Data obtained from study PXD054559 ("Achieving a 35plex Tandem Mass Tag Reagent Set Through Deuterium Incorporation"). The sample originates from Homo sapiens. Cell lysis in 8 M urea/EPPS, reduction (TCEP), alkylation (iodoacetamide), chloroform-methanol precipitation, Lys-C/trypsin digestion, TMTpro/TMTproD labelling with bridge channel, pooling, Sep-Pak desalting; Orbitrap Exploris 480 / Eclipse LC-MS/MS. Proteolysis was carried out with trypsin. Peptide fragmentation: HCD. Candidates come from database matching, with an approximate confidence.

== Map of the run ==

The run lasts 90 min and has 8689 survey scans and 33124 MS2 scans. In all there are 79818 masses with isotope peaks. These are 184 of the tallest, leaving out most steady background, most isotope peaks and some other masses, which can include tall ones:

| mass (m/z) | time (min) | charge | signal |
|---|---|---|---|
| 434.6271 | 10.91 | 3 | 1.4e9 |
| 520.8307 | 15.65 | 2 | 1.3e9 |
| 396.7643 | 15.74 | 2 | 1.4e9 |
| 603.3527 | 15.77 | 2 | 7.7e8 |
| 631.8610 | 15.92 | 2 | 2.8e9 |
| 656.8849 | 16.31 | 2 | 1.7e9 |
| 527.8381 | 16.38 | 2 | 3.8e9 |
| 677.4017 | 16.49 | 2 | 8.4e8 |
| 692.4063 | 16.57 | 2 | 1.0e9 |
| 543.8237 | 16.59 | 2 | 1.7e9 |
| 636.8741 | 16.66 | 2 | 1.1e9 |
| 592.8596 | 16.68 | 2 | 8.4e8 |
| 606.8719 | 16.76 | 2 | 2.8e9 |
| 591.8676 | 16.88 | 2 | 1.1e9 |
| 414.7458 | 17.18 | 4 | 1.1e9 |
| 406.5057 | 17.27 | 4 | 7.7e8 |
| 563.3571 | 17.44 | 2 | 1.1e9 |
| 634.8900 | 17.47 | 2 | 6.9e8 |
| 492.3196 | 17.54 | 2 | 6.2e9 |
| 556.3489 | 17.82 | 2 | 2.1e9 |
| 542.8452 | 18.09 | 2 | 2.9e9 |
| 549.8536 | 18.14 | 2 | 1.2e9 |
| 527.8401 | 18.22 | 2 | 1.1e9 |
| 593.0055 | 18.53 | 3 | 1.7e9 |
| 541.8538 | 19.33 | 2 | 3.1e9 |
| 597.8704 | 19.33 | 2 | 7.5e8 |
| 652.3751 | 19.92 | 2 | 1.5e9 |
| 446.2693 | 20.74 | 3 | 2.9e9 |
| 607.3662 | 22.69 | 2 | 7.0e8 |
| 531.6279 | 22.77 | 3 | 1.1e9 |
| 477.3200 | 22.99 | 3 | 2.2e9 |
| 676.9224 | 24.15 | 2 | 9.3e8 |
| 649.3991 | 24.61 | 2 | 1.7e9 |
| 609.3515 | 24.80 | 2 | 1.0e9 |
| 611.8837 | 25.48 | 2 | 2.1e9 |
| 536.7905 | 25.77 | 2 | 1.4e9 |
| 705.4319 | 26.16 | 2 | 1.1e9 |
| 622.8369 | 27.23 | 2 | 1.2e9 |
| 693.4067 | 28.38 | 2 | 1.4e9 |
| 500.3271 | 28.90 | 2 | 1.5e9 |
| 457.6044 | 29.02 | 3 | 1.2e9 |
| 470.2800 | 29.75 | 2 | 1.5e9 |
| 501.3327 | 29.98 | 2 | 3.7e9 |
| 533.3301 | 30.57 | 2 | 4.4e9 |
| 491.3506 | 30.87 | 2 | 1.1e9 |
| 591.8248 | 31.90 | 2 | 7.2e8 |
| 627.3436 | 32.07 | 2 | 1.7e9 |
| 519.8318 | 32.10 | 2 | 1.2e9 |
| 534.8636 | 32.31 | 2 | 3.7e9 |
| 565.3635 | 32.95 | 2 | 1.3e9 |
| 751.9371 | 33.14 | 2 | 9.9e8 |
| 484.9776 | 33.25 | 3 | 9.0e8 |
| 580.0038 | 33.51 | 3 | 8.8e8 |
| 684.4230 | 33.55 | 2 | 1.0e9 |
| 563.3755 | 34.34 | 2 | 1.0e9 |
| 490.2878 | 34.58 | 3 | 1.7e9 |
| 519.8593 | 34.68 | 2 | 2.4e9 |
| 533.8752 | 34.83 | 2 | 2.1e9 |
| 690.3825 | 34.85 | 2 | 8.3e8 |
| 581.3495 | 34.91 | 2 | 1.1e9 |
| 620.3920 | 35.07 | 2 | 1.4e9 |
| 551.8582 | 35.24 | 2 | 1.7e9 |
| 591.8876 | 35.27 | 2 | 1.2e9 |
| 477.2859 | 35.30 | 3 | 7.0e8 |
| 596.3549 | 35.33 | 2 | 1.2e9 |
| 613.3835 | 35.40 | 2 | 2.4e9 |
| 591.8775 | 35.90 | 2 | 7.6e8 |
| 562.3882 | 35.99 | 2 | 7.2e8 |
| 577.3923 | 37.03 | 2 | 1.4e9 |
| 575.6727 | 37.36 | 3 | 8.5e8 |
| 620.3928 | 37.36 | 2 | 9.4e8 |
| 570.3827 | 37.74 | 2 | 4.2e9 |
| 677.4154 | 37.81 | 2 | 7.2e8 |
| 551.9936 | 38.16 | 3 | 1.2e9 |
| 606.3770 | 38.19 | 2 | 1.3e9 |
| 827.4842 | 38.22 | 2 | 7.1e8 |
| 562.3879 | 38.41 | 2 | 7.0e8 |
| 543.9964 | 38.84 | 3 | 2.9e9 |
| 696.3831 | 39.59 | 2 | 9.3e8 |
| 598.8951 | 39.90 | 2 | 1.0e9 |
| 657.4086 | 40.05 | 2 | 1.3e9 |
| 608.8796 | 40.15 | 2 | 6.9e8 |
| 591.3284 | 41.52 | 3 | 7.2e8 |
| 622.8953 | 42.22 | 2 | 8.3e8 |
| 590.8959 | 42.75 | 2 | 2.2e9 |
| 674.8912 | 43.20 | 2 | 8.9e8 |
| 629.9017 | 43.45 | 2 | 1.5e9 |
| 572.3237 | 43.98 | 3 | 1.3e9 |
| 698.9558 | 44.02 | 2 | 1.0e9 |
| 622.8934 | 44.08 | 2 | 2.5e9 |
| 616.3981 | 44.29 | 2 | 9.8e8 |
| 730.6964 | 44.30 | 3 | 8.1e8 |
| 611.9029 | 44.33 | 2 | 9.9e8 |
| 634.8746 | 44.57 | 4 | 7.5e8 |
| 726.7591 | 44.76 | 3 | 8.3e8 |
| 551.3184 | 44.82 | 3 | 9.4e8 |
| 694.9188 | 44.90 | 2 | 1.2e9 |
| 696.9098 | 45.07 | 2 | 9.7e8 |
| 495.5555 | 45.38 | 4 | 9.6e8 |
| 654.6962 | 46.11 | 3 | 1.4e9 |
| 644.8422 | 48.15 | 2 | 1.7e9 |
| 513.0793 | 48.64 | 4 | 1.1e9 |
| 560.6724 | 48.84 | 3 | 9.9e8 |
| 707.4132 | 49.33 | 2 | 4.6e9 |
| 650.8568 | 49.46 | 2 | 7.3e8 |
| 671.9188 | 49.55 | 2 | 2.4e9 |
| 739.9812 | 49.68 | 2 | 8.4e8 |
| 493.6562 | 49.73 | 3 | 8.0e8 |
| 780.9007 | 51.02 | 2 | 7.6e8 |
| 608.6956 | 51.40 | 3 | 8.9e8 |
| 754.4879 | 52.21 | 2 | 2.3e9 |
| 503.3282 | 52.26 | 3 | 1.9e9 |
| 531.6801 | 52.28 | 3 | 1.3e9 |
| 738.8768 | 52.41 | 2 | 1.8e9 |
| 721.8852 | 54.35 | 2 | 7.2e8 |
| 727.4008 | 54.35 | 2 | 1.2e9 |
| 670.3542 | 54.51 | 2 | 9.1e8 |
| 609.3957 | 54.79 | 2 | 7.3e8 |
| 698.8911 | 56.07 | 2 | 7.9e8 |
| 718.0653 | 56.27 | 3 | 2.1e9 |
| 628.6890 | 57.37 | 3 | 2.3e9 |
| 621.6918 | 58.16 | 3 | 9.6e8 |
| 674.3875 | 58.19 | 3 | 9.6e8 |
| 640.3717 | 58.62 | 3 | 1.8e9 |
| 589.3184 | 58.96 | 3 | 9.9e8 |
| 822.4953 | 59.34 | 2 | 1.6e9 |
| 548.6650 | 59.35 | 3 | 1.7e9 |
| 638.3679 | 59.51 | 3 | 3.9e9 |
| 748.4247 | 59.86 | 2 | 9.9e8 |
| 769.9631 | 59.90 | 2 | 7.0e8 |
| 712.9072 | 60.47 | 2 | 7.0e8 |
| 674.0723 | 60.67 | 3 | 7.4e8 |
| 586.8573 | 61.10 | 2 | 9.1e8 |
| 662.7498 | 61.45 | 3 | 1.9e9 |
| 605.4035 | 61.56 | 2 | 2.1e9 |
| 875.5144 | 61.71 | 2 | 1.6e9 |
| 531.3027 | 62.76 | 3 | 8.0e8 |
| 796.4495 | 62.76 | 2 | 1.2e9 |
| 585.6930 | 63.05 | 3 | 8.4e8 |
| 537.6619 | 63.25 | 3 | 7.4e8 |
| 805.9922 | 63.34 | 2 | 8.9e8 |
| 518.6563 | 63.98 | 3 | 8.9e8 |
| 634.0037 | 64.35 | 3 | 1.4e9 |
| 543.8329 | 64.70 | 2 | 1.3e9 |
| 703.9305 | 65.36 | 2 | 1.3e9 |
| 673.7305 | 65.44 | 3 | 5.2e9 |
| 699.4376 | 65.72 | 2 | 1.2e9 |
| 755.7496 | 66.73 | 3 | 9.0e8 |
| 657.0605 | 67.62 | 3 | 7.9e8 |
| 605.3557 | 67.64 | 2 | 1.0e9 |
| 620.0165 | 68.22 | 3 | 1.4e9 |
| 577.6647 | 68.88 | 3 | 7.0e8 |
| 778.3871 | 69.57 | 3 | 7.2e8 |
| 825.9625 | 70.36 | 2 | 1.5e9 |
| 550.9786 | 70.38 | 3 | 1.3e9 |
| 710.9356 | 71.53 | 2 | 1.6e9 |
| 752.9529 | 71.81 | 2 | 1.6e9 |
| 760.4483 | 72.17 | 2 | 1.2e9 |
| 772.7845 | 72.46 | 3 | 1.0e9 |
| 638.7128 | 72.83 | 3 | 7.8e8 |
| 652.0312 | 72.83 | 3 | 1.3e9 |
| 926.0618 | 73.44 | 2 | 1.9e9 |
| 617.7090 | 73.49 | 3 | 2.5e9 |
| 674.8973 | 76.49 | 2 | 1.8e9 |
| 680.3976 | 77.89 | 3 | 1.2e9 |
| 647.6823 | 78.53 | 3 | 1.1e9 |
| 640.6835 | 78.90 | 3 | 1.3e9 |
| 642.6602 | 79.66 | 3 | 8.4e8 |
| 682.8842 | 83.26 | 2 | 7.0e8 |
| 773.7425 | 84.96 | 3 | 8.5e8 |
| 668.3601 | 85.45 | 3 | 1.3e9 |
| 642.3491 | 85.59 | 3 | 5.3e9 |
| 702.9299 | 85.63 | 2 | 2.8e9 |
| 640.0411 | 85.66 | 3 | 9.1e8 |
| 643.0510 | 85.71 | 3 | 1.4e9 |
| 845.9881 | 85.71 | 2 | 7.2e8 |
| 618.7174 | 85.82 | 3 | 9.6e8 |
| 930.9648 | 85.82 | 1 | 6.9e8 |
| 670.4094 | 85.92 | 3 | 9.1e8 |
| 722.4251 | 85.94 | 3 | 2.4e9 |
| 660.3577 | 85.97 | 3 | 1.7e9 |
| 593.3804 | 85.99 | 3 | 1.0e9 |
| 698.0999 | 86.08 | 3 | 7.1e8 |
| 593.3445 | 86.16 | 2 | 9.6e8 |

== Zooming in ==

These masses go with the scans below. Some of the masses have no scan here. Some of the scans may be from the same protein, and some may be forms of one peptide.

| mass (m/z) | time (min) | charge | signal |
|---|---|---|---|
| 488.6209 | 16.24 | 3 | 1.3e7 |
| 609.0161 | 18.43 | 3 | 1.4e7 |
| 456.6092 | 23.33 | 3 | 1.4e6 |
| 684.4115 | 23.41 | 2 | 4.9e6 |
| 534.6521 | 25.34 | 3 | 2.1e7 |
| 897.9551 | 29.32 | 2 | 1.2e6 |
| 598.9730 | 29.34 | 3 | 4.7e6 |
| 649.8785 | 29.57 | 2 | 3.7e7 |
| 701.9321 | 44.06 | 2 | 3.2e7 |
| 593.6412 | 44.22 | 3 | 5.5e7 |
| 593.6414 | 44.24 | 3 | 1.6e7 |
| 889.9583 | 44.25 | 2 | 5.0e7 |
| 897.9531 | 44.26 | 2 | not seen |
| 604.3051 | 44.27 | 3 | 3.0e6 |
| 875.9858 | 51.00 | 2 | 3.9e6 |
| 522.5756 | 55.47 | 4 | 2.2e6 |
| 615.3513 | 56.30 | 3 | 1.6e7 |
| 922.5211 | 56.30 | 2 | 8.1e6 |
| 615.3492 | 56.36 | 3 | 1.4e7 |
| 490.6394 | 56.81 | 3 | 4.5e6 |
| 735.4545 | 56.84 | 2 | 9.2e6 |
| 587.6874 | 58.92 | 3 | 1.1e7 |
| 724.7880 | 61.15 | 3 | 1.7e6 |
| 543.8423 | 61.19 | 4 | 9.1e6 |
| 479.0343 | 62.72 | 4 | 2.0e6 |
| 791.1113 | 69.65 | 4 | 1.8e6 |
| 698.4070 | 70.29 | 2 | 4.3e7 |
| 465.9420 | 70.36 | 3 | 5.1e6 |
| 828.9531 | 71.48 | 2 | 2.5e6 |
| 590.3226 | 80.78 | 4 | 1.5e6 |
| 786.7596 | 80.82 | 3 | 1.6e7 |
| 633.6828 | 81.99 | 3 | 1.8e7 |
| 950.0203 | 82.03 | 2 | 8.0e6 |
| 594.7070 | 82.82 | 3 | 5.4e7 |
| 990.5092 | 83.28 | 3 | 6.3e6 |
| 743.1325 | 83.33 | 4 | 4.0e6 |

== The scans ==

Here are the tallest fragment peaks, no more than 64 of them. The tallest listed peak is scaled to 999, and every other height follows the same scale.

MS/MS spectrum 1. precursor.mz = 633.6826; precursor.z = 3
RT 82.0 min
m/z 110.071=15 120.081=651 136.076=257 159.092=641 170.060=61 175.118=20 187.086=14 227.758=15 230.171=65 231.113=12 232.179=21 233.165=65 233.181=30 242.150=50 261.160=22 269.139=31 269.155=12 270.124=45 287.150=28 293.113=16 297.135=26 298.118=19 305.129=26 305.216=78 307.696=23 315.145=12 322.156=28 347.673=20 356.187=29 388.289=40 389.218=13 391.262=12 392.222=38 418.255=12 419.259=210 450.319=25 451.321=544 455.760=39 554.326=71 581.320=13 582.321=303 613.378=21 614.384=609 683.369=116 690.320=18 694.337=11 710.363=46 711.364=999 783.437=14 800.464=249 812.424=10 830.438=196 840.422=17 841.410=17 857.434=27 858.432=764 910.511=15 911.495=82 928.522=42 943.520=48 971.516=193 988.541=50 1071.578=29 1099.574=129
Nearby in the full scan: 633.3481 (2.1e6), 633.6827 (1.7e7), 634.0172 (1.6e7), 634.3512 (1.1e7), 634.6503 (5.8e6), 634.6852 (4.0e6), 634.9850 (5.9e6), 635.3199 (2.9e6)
Assignment: (+304.21)-NYEFLQWYK(+304.21)
Estimated probability: 99%
Assigned peaks: 120.081 is immonium F; 136.076 is immonium Y; 159.092 is immonium W; 233.165 is FL-CO internal; 242.150 is LQ internal; 261.160 is FL internal; 287.150 is QW-CO internal; 293.113 is YE internal; 305.216 is whole tag; 307.696 is y2++; 315.145 is QW internal; 389.218 is FLQ internal; 391.262 is a1; 392.222 is y3-NH3++; 419.259 is b1; 451.321 is y1; 554.326 is a2; 582.321 is b2; 614.384 is y2; 683.369 is a3; 694.337 is b3-NH3; 711.364 is b3; 783.437 is y3-NH3; 800.464 is y3; 830.438 is a4; 840.422 is b4-H2O; 841.410 is b4-NH3; 858.432 is b4; 910.511 is y4-H2O; 911.495 is y4-NH3; 928.522 is y4; 943.520 is a5; 971.516 is b5; 1071.578 is a6; 1099.574 is b6

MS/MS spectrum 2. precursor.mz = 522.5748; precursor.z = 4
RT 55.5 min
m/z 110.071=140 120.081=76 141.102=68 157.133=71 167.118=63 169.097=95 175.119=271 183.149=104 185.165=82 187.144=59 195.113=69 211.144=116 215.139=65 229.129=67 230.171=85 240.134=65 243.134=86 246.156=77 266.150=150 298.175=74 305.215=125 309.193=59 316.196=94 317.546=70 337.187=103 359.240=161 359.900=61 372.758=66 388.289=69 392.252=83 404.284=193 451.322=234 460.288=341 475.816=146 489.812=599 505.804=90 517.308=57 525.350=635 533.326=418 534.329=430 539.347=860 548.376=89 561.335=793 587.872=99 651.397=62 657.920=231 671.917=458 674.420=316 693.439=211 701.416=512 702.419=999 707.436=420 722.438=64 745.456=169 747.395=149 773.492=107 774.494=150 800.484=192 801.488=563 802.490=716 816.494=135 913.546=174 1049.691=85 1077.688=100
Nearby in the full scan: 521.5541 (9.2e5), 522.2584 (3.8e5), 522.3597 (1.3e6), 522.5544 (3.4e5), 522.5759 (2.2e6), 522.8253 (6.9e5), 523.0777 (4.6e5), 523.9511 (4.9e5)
Assignment: (+304.21)-GLLRPHVPPAAITTLAR
Estimated probability: 99%
Assigned peaks: 110.071 is immonium H; 141.102 is PA-CO internal; 167.118 is PP-CO internal; 169.097 is PA internal; 175.119 is y1; 187.144 is IT-CO internal; 195.113 is PP internal; 215.139 is IT internal; 229.129 is y2-NH3; 240.134 is PAA internal; 246.156 is y2; 266.150 is PPA internal; 305.215 is whole tag; 337.187 is PPAA internal; 359.240 is y3; 359.900 is b7+++; 372.758 is b4++; 392.252 is b8+++; 460.288 is y4; 489.812 is b6++; 505.804 is y10++; 539.347 is b7++; 561.335 is y5; 587.872 is b8++; 671.917 is b10++; 674.420 is y6; 707.436 is b11++; 745.456 is y7; 816.494 is y8; 913.546 is y9; 1049.691 is a7; 1077.688 is b7

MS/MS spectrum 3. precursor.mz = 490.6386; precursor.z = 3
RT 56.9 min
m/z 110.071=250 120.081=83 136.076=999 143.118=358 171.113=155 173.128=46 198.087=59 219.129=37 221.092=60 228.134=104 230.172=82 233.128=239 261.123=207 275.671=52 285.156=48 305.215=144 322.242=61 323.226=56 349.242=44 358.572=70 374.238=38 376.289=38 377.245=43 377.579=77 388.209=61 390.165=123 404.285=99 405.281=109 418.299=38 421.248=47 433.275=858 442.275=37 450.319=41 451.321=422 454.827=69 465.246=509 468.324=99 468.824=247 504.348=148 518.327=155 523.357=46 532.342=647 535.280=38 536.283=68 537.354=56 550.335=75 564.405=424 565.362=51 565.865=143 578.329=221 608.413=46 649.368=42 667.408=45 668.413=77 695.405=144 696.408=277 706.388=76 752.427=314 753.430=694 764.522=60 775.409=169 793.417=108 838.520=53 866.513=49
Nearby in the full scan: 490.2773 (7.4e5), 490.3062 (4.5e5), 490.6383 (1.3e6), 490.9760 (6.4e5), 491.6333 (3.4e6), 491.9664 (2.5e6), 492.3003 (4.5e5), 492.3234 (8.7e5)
Assignment: (+304.21)-C(+57.02)IQSILK(+304.21)
Estimated probability: 99%
Assigned peaks: 305.215 is whole tag; 451.321 is y1; 465.246 is b1; 550.335 is a2; 564.405 is y2; 578.329 is b2; 706.388 is b3; 764.522 is y4; 775.409 is b4-H2O; 793.417 is b4

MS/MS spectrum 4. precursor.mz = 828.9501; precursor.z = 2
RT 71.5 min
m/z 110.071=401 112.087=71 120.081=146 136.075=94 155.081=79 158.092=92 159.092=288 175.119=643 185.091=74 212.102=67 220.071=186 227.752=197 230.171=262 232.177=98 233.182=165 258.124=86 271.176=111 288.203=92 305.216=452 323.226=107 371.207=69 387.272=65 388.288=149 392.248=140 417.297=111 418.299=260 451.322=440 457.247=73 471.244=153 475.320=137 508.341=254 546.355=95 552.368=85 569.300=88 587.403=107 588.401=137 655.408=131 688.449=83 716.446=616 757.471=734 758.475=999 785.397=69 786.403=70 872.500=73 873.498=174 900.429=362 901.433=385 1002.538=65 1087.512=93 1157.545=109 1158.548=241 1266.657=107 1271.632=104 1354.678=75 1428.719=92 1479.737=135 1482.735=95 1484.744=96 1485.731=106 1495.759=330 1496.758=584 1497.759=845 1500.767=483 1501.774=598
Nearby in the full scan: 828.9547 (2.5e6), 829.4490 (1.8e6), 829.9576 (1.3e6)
Assignment: (+304.21)-SYTEDWAIVIR
Estimated probability: 99%
Assigned peaks: 112.087 is immonium R-NH3; 136.075 is immonium Y; 158.092 is y1-NH3; 159.092 is immonium W; 175.119 is y1; 271.176 is y2-NH3; 288.203 is y2; 305.216 is whole tag; 371.207 is WAI internal; 387.272 is y3; 392.248 is b1; 757.471 is y6; 785.397 is b4; 786.403 is b4 13C; 872.500 is y7; 900.429 is b5; 901.433 is b5 13C; 1157.545 is b7

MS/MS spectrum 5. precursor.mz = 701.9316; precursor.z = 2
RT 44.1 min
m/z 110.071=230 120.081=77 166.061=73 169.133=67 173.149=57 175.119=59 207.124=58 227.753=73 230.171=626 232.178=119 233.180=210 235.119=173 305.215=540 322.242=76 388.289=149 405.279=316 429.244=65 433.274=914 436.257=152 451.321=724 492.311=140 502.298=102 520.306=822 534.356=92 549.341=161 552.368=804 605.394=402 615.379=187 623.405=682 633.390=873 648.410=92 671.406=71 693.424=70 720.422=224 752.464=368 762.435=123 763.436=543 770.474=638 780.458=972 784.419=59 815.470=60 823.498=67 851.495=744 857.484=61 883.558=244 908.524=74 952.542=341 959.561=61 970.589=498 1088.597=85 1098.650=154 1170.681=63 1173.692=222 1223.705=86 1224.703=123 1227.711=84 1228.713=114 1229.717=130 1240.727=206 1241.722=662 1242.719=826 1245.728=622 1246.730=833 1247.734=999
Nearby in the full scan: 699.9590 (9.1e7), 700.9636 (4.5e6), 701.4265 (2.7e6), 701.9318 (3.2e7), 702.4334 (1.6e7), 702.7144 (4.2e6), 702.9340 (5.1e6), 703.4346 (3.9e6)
Assignment: (+304.21)-QSLFATK(+304.21)
Estimated probability: 99%
Assigned peaks: 120.081 is immonium F; 305.215 is whole tag; 405.279 is a1; 433.274 is b1; 451.321 is y1; 492.311 is a2; 502.298 is b2-H2O; 520.306 is b2; 534.356 is y2-H2O; 552.368 is y2; 605.394 is a3; 615.379 is b3-H2O; 623.405 is y3; 633.390 is b3; 693.424 is prec-NH3++; 752.464 is y4-H2O; 763.436 is b4-NH3; 770.474 is y4; 780.458 is b4; 823.498 is a5; 851.495 is b5; 883.558 is y5; 952.542 is b6; 970.589 is y6

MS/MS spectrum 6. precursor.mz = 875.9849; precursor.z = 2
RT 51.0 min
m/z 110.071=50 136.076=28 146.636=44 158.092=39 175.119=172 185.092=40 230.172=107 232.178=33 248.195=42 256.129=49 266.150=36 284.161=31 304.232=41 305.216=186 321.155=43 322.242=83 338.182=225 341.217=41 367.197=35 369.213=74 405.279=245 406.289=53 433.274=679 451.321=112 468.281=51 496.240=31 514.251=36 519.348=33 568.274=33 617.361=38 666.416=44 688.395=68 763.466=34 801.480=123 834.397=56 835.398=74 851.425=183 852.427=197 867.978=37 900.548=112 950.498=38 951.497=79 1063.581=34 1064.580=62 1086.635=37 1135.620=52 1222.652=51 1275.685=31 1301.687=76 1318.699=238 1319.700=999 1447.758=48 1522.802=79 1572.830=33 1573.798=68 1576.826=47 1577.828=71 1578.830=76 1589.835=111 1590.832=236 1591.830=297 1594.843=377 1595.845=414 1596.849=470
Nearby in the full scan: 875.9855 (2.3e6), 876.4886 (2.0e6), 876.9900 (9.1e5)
Assignment: (+304.21)-QPSALVPSVTEYR
Estimated probability: 99%
Assigned peaks: 136.076 is immonium Y; 158.092 is y1-NH3; 175.119 is y1; 256.129 is PSA internal; 266.150 is VPS-H2O internal; 284.161 is VPS internal; 305.216 is whole tag; 321.155 is y2-NH3; 338.182 is y2; 369.213 is PSAL internal; 405.279 is a1; 433.274 is b1; 468.281 is PSALV internal; 514.251 is PSVTE internal; 568.274 is y4; 617.361 is b3; 688.395 is b4; 801.480 is b5; 834.397 is y7-NH3; 851.425 is y7; 852.427 is y7 13C; 900.548 is b6; 950.498 is y8; 1063.581 is y9; 1301.687 is y12-NH3; 1318.699 is y12

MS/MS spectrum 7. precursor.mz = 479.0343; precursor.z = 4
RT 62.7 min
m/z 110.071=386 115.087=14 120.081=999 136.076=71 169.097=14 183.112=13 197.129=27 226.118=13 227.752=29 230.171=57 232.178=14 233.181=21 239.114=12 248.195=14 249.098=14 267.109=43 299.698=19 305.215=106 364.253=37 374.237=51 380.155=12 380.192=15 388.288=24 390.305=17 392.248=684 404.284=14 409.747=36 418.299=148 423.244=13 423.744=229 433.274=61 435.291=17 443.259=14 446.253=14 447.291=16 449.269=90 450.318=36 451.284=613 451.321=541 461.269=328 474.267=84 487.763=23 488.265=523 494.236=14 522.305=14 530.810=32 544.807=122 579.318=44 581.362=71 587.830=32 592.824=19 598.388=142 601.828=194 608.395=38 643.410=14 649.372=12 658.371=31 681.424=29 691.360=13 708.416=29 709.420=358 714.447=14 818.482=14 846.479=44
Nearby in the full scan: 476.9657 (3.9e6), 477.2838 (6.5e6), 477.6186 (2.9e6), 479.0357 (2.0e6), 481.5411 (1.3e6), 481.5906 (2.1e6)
Assignment: (+304.21)-LYQHEINLFK(+304.21)
Estimated probability: 99%
Assigned peaks: 110.071 is immonium H; 120.081 is immonium F; 136.076 is immonium Y; 239.114 is HE-CO internal; 249.098 is HE-H2O internal; 267.109 is HE internal; 299.698 is y2++; 305.215 is whole tag; 380.192 is HEI internal; 390.305 is a1; 418.299 is b1; 423.744 is b4++; 451.321 is y1; 488.265 is b5++; 494.236 is HEIN internal; 544.807 is b6++; 581.362 is b2; 592.824 is b7-H2O++; 598.388 is y2; 601.828 is b7++; 649.372 is b8-H2O++; 658.371 is b8++; 681.424 is a3; 709.420 is b3; 818.482 is a4; 846.479 is b4

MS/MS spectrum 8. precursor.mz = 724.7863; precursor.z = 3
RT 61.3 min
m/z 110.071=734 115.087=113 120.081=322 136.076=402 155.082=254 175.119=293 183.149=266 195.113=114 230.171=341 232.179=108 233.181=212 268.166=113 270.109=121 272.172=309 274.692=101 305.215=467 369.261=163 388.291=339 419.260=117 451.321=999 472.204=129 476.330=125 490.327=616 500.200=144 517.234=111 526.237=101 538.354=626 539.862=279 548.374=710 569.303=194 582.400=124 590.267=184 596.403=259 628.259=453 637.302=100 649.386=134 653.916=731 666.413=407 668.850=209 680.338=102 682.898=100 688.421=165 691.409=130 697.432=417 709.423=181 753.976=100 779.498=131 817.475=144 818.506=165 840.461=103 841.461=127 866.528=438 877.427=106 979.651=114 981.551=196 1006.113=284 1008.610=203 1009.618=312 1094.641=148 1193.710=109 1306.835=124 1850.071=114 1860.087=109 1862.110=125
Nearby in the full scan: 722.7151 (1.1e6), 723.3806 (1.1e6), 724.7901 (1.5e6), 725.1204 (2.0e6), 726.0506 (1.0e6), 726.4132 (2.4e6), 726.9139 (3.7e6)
Assignment: (+304.21)-K(+304.21)IEVLDSLQSK(+304.21)
Estimated probability: 99%
Assigned peaks: 305.215 is whole tag; 369.261 is b1++; 451.321 is y1; 490.327 is b3++; 538.354 is y2; 539.862 is b4++; 596.403 is b5++; 649.386 is y3-NH3; 653.916 is b6++; 666.413 is y3; 688.421 is b7-H2O++; 697.432 is b7++; 709.423 is y10-H2O++; 753.976 is b8++; 779.498 is y4; 866.528 is y5; 979.651 is b3; 981.551 is y6; 1094.641 is y7; 1193.710 is y8; 1306.835 is b6

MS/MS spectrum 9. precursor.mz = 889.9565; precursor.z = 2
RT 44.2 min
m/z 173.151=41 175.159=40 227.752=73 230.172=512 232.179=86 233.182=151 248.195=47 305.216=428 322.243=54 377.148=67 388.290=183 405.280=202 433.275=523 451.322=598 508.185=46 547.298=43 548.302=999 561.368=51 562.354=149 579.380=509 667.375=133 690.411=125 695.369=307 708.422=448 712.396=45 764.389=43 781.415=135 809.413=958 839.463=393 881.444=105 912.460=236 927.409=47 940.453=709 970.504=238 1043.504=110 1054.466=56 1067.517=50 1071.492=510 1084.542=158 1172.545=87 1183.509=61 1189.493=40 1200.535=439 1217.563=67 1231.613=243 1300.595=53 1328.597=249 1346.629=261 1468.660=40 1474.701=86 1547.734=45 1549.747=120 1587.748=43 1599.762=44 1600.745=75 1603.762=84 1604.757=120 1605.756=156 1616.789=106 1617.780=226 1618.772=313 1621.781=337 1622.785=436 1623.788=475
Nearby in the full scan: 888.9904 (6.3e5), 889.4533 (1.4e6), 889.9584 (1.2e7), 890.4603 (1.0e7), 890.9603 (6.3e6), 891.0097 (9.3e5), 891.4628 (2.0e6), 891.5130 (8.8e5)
Assignment: (+304.21)-QDFNMMEQK(+304.21)
Estimated probability: 99%
Assigned peaks: 305.216 is whole tag; 377.148 is DFN internal; 405.280 is a1; 433.275 is b1; 451.322 is y1; 508.185 is DFNM internal; 548.302 is b2; 561.368 is y2-H2O; 562.354 is y2-NH3; 579.380 is y2; 667.375 is a3; 690.411 is y3-H2O; 695.369 is b3; 708.422 is y3; 781.415 is a4; 809.413 is b4; 839.463 is y4; 881.444 is prec-NH3++; 912.460 is a5; 940.453 is b5; 970.504 is y5; 1043.504 is a6; 1054.466 is b6-NH3; 1067.517 is y6-NH3; 1071.492 is b6; 1084.542 is y6; 1172.545 is a7; 1183.509 is b7-NH3; 1200.535 is b7; 1231.613 is y7; 1300.595 is a8; 1328.597 is b8; 1346.629 is y8

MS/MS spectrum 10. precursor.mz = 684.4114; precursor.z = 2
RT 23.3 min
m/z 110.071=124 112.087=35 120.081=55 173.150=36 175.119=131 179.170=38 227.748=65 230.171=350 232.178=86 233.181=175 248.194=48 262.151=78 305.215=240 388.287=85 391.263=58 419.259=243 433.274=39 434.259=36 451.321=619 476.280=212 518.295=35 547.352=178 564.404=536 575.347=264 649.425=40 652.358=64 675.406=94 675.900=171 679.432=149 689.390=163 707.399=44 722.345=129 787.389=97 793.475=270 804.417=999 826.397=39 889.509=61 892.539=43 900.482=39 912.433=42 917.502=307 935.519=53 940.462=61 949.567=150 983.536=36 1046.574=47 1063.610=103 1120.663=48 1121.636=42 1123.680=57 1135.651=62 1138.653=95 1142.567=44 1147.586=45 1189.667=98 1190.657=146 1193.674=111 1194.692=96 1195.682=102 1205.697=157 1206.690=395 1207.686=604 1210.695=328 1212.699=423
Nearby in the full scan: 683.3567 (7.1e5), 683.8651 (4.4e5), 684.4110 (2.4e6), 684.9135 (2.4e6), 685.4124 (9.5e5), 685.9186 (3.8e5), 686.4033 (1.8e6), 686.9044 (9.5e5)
Assignment: (+304.21)-NGVNDIK(+304.21)
Estimated probability: 99%
Assigned peaks: 305.215 is whole tag; 391.263 is a1; 419.259 is b1; 451.321 is y1; 476.280 is b2; 547.352 is a3; 564.404 is y2; 575.347 is b3; 675.406 is prec-H2O++; 675.900 is prec-NH3++; 679.432 is y3; 689.390 is b4; 787.389 is b5-NH3; 793.475 is y4; 804.417 is b5; 889.509 is a6; 892.539 is y5; 900.482 is b6-NH3; 917.502 is b6; 949.567 is y6

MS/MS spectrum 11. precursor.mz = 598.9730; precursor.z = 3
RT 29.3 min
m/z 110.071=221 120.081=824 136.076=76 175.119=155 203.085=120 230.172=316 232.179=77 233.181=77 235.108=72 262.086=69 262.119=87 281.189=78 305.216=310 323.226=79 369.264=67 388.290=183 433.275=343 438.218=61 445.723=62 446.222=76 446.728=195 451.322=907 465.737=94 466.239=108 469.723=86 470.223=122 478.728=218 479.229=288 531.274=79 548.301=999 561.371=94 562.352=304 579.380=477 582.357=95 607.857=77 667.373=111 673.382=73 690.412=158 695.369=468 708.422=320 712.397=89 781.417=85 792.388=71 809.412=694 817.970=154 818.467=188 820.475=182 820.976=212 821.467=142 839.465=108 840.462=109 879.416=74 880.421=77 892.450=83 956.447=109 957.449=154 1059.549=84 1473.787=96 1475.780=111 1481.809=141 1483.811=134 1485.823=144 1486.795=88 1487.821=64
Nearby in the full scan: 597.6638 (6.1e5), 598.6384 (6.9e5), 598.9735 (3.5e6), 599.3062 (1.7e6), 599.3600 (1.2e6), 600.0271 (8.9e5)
Compared with scan 9, this peptide measures about 16.00 Da heavier. Shared peaks include scan 9's b1, b2, b3, b4, y1, y2, y3 and y4. Moved by the same mass: that scan's b5 to 956.447.
Assignment: (+304.21)-QDFNM(+15.99)MEQK(+304.21)
Estimated probability: 99%
Assigned peaks: 120.081 is immonium F; 262.086 is NM(+15.99) internal; 262.119 is FN internal; 305.216 is whole tag; 433.275 is b1; 451.322 is y1; 531.274 is b2-NH3; 548.301 is b2; 561.371 is y2-H2O; 562.352 is y2-NH3; 579.380 is y2; 667.373 is a3; 690.412 is y3-H2O; 695.369 is b3; 708.422 is y3; 781.417 is a4; 792.388 is b4-NH3; 809.412 is b4; 839.465 is y4; 840.462 is y4 13C; 892.450 is b5-CH4SO; 956.447 is b5

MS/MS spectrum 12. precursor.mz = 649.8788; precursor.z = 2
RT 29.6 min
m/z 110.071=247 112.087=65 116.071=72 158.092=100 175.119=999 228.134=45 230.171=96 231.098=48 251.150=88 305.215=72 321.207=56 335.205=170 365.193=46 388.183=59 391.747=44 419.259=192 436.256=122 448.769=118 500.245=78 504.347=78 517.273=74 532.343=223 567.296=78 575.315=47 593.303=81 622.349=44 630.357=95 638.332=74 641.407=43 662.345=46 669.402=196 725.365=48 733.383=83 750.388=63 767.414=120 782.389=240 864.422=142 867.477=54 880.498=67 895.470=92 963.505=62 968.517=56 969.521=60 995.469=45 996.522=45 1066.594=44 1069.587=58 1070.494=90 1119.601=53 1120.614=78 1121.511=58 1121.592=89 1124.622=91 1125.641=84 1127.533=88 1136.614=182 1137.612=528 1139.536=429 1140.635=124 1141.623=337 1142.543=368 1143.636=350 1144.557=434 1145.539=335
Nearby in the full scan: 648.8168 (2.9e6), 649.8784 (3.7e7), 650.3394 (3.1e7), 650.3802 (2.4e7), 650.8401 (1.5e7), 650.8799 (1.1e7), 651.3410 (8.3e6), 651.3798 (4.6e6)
Assignment: (+304.21)-NIHLNLDR
Estimated probability: 99%
Assigned peaks: 110.071 is immonium H; 112.087 is immonium R-NH3; 158.092 is y1-NH3; 175.119 is y1; 305.215 is whole tag; 365.193 is HLN internal; 391.747 is b4++; 419.259 is b1; 448.769 is b5++; 500.245 is y4-NH3; 504.347 is a2; 517.273 is y4; 532.343 is b2; 630.357 is y5; 641.407 is a3; 669.402 is b3; 750.388 is y6-NH3; 767.414 is y6; 880.498 is y7; 1124.622 is b7
Looks chimeric with: (+304.21)-MMASGLTER (2+), giving 567.296 is b2; 575.315 is y5; 638.332 is b3; 662.345 is y6; 725.365 is b4; 733.383 is y7; 782.389 is b5; 864.422 is y8; 895.470 is b6; 996.522 is b7

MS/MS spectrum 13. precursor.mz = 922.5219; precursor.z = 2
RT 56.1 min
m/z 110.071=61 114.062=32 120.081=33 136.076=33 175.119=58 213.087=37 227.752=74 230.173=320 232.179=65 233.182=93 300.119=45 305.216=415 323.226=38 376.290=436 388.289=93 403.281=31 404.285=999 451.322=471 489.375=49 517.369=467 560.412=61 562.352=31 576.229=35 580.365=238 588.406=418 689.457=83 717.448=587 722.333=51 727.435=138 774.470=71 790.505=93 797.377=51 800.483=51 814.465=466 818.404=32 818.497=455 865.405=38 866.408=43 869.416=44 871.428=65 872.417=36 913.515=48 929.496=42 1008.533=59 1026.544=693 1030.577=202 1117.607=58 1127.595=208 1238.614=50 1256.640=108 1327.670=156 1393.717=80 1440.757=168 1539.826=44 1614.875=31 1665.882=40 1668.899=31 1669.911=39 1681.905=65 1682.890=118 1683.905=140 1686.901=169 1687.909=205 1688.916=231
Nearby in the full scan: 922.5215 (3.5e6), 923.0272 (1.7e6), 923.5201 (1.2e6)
Assignment: (+304.21)-VLAETPDSFEK(+304.21)
Estimated probability: 99%
Assigned peaks: 120.081 is immonium F; 213.087 is PD internal; 300.119 is PDS internal; 305.216 is whole tag; 376.290 is a1; 404.285 is b1; 451.322 is y1; 489.375 is a2; 517.369 is b2; 560.412 is a3; 562.352 is y2-H2O; 576.229 is PDSFE internal; 580.365 is y2; 588.406 is b3; 689.457 is a4; 717.448 is b4; 727.435 is y3; 790.505 is a5; 800.483 is b5-H2O; 814.465 is y4; 818.497 is b5; 913.515 is prec-H2O++; 929.496 is y5; 1008.533 is y6-H2O; 1026.544 is y6; 1030.577 is b7; 1117.607 is b8; 1127.595 is y7; 1238.614 is y8-H2O; 1256.640 is y8; 1327.670 is y9; 1393.717 is b10; 1440.757 is y10

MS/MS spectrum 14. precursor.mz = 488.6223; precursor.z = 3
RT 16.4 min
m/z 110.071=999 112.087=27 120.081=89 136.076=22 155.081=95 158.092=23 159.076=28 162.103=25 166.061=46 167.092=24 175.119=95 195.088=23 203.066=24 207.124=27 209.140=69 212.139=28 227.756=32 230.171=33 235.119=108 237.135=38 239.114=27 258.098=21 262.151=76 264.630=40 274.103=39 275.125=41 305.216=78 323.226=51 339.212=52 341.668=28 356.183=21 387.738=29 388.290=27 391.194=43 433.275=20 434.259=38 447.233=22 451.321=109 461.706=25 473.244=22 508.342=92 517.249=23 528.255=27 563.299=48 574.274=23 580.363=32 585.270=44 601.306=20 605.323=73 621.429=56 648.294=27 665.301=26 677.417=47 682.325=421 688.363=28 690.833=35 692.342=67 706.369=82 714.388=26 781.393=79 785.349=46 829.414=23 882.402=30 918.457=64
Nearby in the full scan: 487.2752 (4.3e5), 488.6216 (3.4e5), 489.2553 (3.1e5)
Assignment: (+304.21)-AGGDTHLGK(+304.21)
Estimated probability: 98%
Assigned peaks: 110.071 is immonium H; 274.103 is GDT internal; 305.216 is whole tag; 433.275 is b2; 451.321 is y1; 508.342 is y2; 605.323 is b4; 621.429 is y3; 688.363 is b5-H2O; 706.369 is b5

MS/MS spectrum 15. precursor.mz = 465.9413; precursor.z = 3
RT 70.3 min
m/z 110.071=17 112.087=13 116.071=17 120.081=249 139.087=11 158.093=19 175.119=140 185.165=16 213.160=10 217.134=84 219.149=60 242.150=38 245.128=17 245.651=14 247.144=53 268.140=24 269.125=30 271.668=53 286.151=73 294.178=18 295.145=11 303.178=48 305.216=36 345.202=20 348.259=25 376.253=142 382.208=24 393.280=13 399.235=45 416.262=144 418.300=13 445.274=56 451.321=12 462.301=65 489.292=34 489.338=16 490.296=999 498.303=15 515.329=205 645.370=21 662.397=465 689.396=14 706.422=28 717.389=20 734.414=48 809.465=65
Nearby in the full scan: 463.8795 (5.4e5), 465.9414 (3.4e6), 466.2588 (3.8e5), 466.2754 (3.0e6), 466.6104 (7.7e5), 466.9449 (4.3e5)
Assignment: (+304.21)-ANPFFVLQR
Estimated probability: 99%
Assigned peaks: 112.087 is immonium R-NH3; 120.081 is immonium F; 158.093 is y1-NH3; 175.119 is y1; 185.165 is VL-CO internal; 213.160 is VL internal; 217.134 is PF-CO internal; 219.149 is FV-CO internal; 242.150 is LQ internal; 245.128 is PF internal; 247.144 is FV internal; 286.151 is y2-NH3; 295.145 is FF internal; 303.178 is y2; 305.216 is whole tag; 348.259 is a1; 376.253 is b1; 399.235 is y3-NH3; 416.262 is y3; 462.301 is a2; 490.296 is b2; 498.303 is y4-NH3; 515.329 is y4; 645.370 is y5-NH3; 662.397 is y5; 706.422 is a4; 717.389 is b4-NH3; 734.414 is b4; 809.465 is y6

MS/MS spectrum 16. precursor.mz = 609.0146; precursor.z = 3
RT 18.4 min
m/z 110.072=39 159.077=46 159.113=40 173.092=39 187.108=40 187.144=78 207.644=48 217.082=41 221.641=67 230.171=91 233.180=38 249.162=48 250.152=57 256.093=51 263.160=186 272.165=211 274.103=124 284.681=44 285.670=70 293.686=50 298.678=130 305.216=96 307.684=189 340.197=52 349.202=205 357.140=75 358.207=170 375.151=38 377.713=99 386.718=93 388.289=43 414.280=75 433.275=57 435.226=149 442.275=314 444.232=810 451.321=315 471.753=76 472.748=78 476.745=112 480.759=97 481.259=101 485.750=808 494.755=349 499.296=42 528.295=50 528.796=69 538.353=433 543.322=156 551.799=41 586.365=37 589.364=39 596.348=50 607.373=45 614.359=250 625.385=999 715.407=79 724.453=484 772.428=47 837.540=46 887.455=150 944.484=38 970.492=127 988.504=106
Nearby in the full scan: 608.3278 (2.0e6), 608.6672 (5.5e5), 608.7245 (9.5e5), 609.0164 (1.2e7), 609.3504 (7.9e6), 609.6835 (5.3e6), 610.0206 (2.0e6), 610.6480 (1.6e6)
Assignment: (+304.21)-HTATGDTIVSSK(+304.21)
Estimated probability: 99%
Assigned peaks: 110.072 is immonium H; 159.077 is TG internal; 159.113 is VS-CO internal; 173.092 is TA internal; 187.108 is VS internal; 217.082 is DT internal; 221.641 is b1++; 256.093 is TGD-H2O internal; 263.160 is b2-H2O++; 272.165 is b2++; 274.103 is TGD internal; 298.678 is b3-H2O++; 305.216 is whole tag; 307.684 is b3++; 349.202 is b4-H2O++; 358.207 is b4++; 375.151 is TGDT internal; 377.713 is b5-H2O++; 386.718 is b5++; 414.280 is a1; 435.226 is b6-H2O++; 442.275 is b1; 444.232 is b6++; 451.321 is y1; 485.750 is b7-H2O++; 494.755 is b7++; 538.353 is y2; 543.322 is b2; 586.365 is a3; 596.348 is b3-H2O; 607.373 is y3-H2O; 614.359 is b3; 625.385 is y3; 715.407 is b4; 724.453 is y4; 772.428 is b5; 837.540 is y5; 887.455 is b6; 970.492 is b7-H2O; 988.504 is b7

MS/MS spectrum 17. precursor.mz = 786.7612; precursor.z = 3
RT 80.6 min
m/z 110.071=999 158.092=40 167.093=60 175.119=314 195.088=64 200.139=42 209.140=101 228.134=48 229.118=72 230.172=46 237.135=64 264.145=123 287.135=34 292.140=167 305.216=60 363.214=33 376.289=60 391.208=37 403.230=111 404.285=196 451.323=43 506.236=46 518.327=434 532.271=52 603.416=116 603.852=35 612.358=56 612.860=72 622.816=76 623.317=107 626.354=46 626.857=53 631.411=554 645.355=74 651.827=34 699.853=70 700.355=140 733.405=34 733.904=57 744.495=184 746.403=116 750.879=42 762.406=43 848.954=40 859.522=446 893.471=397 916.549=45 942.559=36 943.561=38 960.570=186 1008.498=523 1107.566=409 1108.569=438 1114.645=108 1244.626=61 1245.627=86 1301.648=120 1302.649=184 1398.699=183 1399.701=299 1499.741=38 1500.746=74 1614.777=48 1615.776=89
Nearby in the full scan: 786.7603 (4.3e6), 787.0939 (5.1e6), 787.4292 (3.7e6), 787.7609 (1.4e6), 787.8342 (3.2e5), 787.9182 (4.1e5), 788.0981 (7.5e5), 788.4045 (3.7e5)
Assignment: (+304.21)-VNLIDTPGHVDFTLEVER
Estimated probability: 99%
Assigned peaks: 110.071 is immonium H; 158.092 is y1-NH3; 167.093 is GH-CO internal; 175.119 is y1; 195.088 is GH internal; 200.139 is NL-CO internal; 209.140 is HV-CO internal; 228.134 is NL internal; 229.118 is ID internal; 237.135 is HV internal; 287.135 is y2-NH3; 292.140 is PGH internal; 305.216 is whole tag; 376.289 is a1; 391.208 is PGHV internal; 403.230 is y3; 404.285 is b1; 506.236 is PGHVD internal; 518.327 is b2; 532.271 is y4; 603.416 is a3; 622.816 is y10++; 623.317 is y10++ 13C; 626.354 is b9++; 626.857 is b9++ 13C; 631.411 is b3; 645.355 is y5; 699.853 is y12++; 733.405 is b11++; 733.904 is b11++ 13C; 744.495 is b4; 746.403 is y6; 848.954 is b13-NH3++; 859.522 is b5; 893.471 is y7; 942.559 is b6-H2O; 943.561 is b6-H2O 13C; 960.570 is b6; 1008.498 is y8; 1107.566 is y9; 1108.569 is y9 13C; 1114.645 is b8; 1244.626 is y10; 1245.627 is y10 13C; 1301.648 is y11; 1302.649 is y11 13C; 1398.699 is y12; 1399.701 is y12 13C; 1499.741 is y13; 1614.777 is y14; 1615.776 is y14 13C

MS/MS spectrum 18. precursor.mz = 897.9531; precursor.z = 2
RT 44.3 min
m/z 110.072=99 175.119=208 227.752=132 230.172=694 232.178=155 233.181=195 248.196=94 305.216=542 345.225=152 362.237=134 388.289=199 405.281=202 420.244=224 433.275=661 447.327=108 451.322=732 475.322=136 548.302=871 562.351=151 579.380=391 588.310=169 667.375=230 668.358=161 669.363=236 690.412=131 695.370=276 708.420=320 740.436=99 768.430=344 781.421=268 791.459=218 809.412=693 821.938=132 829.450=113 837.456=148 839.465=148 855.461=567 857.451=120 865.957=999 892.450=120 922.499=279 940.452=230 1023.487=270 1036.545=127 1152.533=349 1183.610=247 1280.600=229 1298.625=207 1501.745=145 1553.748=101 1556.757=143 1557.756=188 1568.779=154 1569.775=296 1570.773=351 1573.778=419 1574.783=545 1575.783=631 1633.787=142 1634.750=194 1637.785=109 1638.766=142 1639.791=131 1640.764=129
The same neutral mass as scan 11, at another charge, but 15 min later. A modification may sit on another residue here, which would move the fragments between the two sites. The peaks in common include scan 11's b1, b2, b3, b4, y1, y2 and y3.
Assignment: (+304.21)-QDFNMM(+15.99)EQK(+304.21)
Estimated probability: 95%
Assigned peaks: 305.216 is whole tag; 405.281 is a1; 433.275 is b1; 451.322 is y1; 548.302 is b2; 562.351 is y2-NH3; 579.380 is y2; 667.375 is a3; 690.412 is y3-H2O; 695.370 is b3; 708.420 is y3; 781.421 is a4; 791.459 is y4-CH4SO; 809.412 is b4; 837.456 is y4-H2O; 855.461 is y4; 865.957 is prec-CH4SO++; 922.499 is y5-CH4SO; 940.452 is b5; 1023.487 is b6-CH4SO; 1036.545 is y6-CH4SO; 1152.533 is b7-CH4SO; 1183.610 is y7-CH4SO; 1280.600 is b8-CH4SO

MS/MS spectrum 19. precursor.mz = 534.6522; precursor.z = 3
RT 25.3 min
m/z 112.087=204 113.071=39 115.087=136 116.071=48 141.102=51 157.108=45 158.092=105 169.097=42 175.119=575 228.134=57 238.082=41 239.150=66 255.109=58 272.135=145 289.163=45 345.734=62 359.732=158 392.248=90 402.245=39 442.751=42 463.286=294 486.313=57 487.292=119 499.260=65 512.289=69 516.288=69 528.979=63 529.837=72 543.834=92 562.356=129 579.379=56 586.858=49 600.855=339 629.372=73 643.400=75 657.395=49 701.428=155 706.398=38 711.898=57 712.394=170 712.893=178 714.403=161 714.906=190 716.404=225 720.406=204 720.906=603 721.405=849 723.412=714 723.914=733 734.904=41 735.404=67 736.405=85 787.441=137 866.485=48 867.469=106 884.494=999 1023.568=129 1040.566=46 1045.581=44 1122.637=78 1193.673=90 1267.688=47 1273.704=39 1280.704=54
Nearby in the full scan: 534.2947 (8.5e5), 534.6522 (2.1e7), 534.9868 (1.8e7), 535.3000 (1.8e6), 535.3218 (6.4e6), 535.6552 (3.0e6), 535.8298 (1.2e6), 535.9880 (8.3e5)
Assignment: (+304.21)-SAVRPASLNLNR
Estimated probability: 99%
Assigned peaks: 112.087 is immonium R-NH3; 141.102 is PA-CO internal; 157.108 is y1-H2O; 158.092 is y1-NH3; 169.097 is PA internal; 175.119 is y1; 228.134 is LN internal; 272.135 is y2-NH3; 289.163 is y2; 359.732 is b4++; 392.248 is b1; 402.245 is y3; 442.751 is y8++; 463.286 is b2; 487.292 is b7++; 499.260 is y4-NH3; 512.289 is y9-NH3++; 516.288 is y4; 528.979 is prec-NH3+++; 543.834 is b8++; 562.356 is b3; 600.855 is b9++; 629.372 is y5; 657.395 is b10++; 701.428 is b4-NH3; 716.404 is y6; 787.441 is y7; 866.485 is y8-H2O; 867.469 is y8-NH3; 884.494 is y8; 1023.568 is y9-NH3; 1122.637 is y10-NH3; 1193.673 is y11-NH3

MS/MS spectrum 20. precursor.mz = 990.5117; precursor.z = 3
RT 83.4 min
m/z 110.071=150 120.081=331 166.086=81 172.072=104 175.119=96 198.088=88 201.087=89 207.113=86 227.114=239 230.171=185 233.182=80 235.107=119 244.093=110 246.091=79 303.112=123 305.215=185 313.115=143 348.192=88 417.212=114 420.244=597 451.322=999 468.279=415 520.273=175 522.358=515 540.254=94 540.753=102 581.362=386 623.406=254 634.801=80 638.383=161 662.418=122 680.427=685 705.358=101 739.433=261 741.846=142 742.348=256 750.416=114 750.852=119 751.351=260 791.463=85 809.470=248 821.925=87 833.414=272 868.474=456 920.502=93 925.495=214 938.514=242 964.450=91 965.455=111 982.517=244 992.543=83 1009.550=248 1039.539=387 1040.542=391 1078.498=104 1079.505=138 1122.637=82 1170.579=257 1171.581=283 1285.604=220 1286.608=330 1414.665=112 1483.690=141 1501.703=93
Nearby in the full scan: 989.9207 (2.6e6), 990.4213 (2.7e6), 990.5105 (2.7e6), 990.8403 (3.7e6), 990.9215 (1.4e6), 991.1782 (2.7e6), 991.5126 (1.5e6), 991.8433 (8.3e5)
Assignment: (+304.21)-YIGTEGGGMDQSISFLAEEGTAK(+304.21)
Estimated probability: 99%
Assigned peaks: 120.081 is immonium F; 172.072 is GGG internal; 201.087 is AE internal; 207.113 is SF-CO internal; 235.107 is SF internal; 244.093 is DQ internal; 246.091 is GGM internal; 303.112 is GGGM internal; 305.215 is whole tag; 348.192 is ISF internal; 451.322 is y1; 468.279 is b1; 522.358 is y2; 581.362 is b2; 623.406 is y3; 638.383 is b3; 662.418 is y4-H2O; 680.427 is y4; 739.433 is b4; 791.463 is y5-H2O; 809.470 is y5; 868.474 is b5; 920.502 is y6-H2O; 925.495 is b6; 938.514 is y6; 982.517 is b7; 1009.550 is y7; 1039.539 is b8; 1040.542 is b8 13C; 1122.637 is y8; 1170.579 is b9; 1171.581 is b9 13C; 1285.604 is b10; 1286.608 is b10 13C

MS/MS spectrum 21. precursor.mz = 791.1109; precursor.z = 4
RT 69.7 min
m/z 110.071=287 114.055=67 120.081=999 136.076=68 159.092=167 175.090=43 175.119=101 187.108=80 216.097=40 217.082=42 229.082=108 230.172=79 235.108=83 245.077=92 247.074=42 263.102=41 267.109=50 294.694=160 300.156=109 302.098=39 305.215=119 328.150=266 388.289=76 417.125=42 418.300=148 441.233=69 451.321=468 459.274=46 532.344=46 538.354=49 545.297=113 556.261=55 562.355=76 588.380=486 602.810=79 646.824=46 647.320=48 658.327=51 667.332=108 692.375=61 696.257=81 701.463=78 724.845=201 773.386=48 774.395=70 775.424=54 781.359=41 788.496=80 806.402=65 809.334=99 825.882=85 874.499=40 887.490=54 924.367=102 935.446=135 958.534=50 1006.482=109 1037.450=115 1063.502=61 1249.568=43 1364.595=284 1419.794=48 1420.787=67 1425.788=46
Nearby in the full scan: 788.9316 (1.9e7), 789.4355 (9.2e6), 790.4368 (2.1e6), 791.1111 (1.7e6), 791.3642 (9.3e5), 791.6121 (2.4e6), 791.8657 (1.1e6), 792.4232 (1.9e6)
Assignment: (+42.01)-ADVLDLHEAGGEDFAMDEDGDESIHK(+304.21)
Estimated probability: 99%
Assigned peaks: 110.071 is immonium H; 114.055 is b1; 120.081 is immonium F; 217.082 is ES internal; 229.082 is b2; 235.108 is DF-CO internal; 245.077 is ED internal; 247.074 is MD internal; 263.102 is DF internal; 267.109 is HE internal; 294.694 is y2++; 300.156 is a3; 302.098 is GED internal; 305.215 is whole tag; 328.150 is b3; 417.125 is DEDG internal; 441.233 is b4; 451.321 is y1; 459.274 is y5++; 545.297 is y7++; 556.261 is b5; 588.380 is y2; 602.810 is y8++; 658.327 is y9-H2O++; 667.332 is y9++; 701.463 is y3; 724.845 is y10++; 781.359 is y11-H2O++; 788.496 is y4; 806.402 is b7; 825.882 is y12++; 935.446 is b8; 1006.482 is b9; 1063.502 is b10; 1249.568 is b12; 1364.595 is b13

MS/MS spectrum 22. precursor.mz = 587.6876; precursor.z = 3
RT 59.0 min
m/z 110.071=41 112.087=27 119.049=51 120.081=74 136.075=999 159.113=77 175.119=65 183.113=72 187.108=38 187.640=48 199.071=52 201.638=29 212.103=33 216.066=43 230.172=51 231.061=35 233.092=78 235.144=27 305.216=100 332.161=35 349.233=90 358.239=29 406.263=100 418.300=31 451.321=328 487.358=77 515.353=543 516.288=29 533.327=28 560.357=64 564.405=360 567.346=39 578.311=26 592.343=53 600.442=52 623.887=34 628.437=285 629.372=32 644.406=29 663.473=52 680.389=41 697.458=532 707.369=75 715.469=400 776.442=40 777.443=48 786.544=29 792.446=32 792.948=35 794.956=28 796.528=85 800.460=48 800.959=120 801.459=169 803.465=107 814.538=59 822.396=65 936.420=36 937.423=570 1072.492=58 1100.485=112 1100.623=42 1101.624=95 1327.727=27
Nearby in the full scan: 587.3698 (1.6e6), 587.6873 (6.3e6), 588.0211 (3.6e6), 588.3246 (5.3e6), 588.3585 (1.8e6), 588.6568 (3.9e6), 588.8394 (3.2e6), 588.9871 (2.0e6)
Assignment: (+304.21)-LSRPNIFILNNR
Estimated probability: 75%
Assigned peaks: 112.087 is immonium R-NH3; 120.081 is immonium F; 175.119 is y1; 305.216 is whole tag; 418.300 is b1; 516.288 is y4; 629.372 is y5; 644.406 is b3-NH3; 776.442 is y6; 1100.623 is y9

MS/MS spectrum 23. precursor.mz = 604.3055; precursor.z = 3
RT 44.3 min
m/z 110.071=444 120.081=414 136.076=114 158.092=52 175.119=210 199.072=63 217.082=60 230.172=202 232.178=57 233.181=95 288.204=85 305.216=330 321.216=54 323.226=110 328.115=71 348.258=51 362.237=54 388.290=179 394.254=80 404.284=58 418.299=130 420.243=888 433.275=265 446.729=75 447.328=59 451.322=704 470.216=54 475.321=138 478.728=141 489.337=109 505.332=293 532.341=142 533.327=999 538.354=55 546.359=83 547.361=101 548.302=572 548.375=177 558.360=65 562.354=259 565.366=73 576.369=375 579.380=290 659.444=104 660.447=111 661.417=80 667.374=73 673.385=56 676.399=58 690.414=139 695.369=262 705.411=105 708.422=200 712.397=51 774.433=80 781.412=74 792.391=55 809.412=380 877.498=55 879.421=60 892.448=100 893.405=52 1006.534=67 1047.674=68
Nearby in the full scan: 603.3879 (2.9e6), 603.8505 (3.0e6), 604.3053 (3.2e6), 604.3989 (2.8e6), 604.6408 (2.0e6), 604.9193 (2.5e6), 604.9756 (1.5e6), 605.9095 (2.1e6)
Relative to scan 11, the neutral mass is about 16.00 Da heavier. Shared peaks include that scan's b1, b2, b3, b4, y1, y2 and y3.
Assignment: (+304.21)-QDFNM(+15.99)M(+15.99)EQK(+304.21)
Estimated probability: 99%
Assigned peaks: 120.081 is immonium F; 305.216 is whole tag; 433.275 is b1; 451.322 is y1; 548.302 is b2; 562.354 is y2-NH3; 579.380 is y2; 667.374 is a3; 690.414 is y3-H2O; 695.369 is b3; 708.422 is y3; 792.391 is b4-NH3; 809.412 is b4; 892.448 is b5-CH4SO

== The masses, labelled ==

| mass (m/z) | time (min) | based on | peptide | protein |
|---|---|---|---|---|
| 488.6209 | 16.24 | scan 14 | (+304.21)-AGGDTHLGK(+304.21) | TBC1D9B |
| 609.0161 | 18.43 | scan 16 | (+304.21)-HTATGDTIVSSK(+304.21) | GFM2 |
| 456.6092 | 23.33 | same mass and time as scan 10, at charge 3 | (+304.21)-NGVNDIK(+304.21) | PRKACA |
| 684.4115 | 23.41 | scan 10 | (+304.21)-NGVNDIK(+304.21) | PRKACA |
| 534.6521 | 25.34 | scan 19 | (+304.21)-SAVRPASLNLNR | DOCK7 |
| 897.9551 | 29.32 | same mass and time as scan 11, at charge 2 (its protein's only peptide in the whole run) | (+304.21)-QDFNM(+15.99)MEQK(+304.21) | ADD1 (rests on one peptide) |
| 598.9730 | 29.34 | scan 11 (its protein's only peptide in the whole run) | (+304.21)-QDFNM(+15.99)MEQK(+304.21) | ADD1 (rests on one peptide) |
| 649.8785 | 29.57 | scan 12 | (+304.21)-NIHLNLDR | RBM8A |
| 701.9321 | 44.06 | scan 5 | (+304.21)-QSLFATK(+304.21) | GALK2 |
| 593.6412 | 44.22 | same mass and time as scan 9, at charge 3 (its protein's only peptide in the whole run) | (+304.21)-QDFNMMEQK(+304.21) | ADD1 (rests on one peptide) |
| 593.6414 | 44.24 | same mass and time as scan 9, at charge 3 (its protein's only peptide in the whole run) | (+304.21)-QDFNMMEQK(+304.21) | ADD1 (rests on one peptide) |
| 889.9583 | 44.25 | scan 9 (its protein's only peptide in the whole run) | (+304.21)-QDFNMMEQK(+304.21) | ADD1 (rests on one peptide) |
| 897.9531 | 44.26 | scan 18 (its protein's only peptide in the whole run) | (+304.21)-QDFNMM(+15.99)EQK(+304.21) | ADD1 (rests on one peptide) |
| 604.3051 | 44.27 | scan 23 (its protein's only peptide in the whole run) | (+304.21)-QDFNM(+15.99)M(+15.99)EQK(+304.21) | ADD1 (rests on one peptide) |
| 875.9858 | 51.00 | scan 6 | (+304.21)-QPSALVPSVTEYR | MYBL2 |
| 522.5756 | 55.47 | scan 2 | (+304.21)-GLLRPHVPPAAITTLAR | DOCK7 |
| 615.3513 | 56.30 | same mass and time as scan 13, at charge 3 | (+304.21)-VLAETPDSFEK(+304.21) | NUP88 |
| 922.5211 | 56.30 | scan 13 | (+304.21)-VLAETPDSFEK(+304.21) | NUP88 |
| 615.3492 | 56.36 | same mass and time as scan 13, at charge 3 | (+304.21)-VLAETPDSFEK(+304.21) | NUP88 |
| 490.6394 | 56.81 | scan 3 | (+304.21)-C(+57.02)IQSILK(+304.21) | NUP88 |
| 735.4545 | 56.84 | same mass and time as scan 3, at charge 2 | (+304.21)-C(+57.02)IQSILK(+304.21) | NUP88 |
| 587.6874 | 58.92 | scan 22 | (+304.21)-LSRPNIFILNNR (uncertain) | MFN2, if the peptide is right |
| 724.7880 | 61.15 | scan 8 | (+304.21)-K(+304.21)IEVLDSLQSK(+304.21) | MFN2 |
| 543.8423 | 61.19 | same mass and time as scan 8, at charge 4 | (+304.21)-K(+304.21)IEVLDSLQSK(+304.21) | MFN2 |
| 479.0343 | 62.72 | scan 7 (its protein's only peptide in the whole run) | (+304.21)-LYQHEINLFK(+304.21) | CEBPZ (rests on one peptide) |
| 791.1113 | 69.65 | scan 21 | (+42.01)-ADVLDLHEAGGEDFAMDEDGDESIHK(+304.21) | RBM8A |
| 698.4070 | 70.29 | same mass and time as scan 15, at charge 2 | (+304.21)-ANPFFVLQR | TBC1D9B |
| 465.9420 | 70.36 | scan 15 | (+304.21)-ANPFFVLQR | TBC1D9B |
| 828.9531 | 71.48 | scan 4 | (+304.21)-SYTEDWAIVIR | DOCK7 |
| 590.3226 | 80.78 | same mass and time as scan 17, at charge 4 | (+304.21)-VNLIDTPGHVDFTLEVER | GFM2 |
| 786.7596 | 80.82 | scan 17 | (+304.21)-VNLIDTPGHVDFTLEVER | GFM2 |
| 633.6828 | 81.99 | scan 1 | (+304.21)-NYEFLQWYK(+304.21) | GFM2 |
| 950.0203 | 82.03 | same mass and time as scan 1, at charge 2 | (+304.21)-NYEFLQWYK(+304.21) | GFM2 |
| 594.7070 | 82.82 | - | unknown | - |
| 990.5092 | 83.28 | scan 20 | (+304.21)-YIGTEGGGMDQSISFLAEEGTAK(+304.21) | GALK2 |
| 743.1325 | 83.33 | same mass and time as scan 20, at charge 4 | (+304.21)-YIGTEGGGMDQSISFLAEEGTAK(+304.21) | GALK2 |

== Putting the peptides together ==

- Scans 1, 16 and 17: 3 peptides of Ribosome-releasing factor 2, mitochondrial (GFM2, Q969S9). These scans cover residues 137-154, 356-364 and 440-451 of its 779 residues.
- Scans 2, 4 and 19: 3 peptides of Dedicator of cytokinesis protein 7 (DOCK7, Q96N67). These scans cover residues 119-129, 311-327 and 882-893 of its 2140 residues.
- Scans 3 and 13: 2 peptides of Nuclear pore complex protein Nup88 (NUP88, Q99567). These scans cover residues 521-531 and 713-719 of its 741 residues.
- Scans 5 and 20: 2 peptides of N-acetylgalactosamine kinase (GALK2, Q01415). These scans cover residues 181-203 and 441-447 of its 458 residues.
- Scans 12 and 21: 2 peptides of RNA-binding protein 8A (RBM8A, Q9Y5S9). These scans cover residues 2-27 and 101-108 of its 174 residues.
- Scans 14 and 15: 2 peptides of TBC1 domain family member 9B (TBC1D9B, Q66K14). These scans cover residues 20-28 and 1111-1119 of its 1250 residues.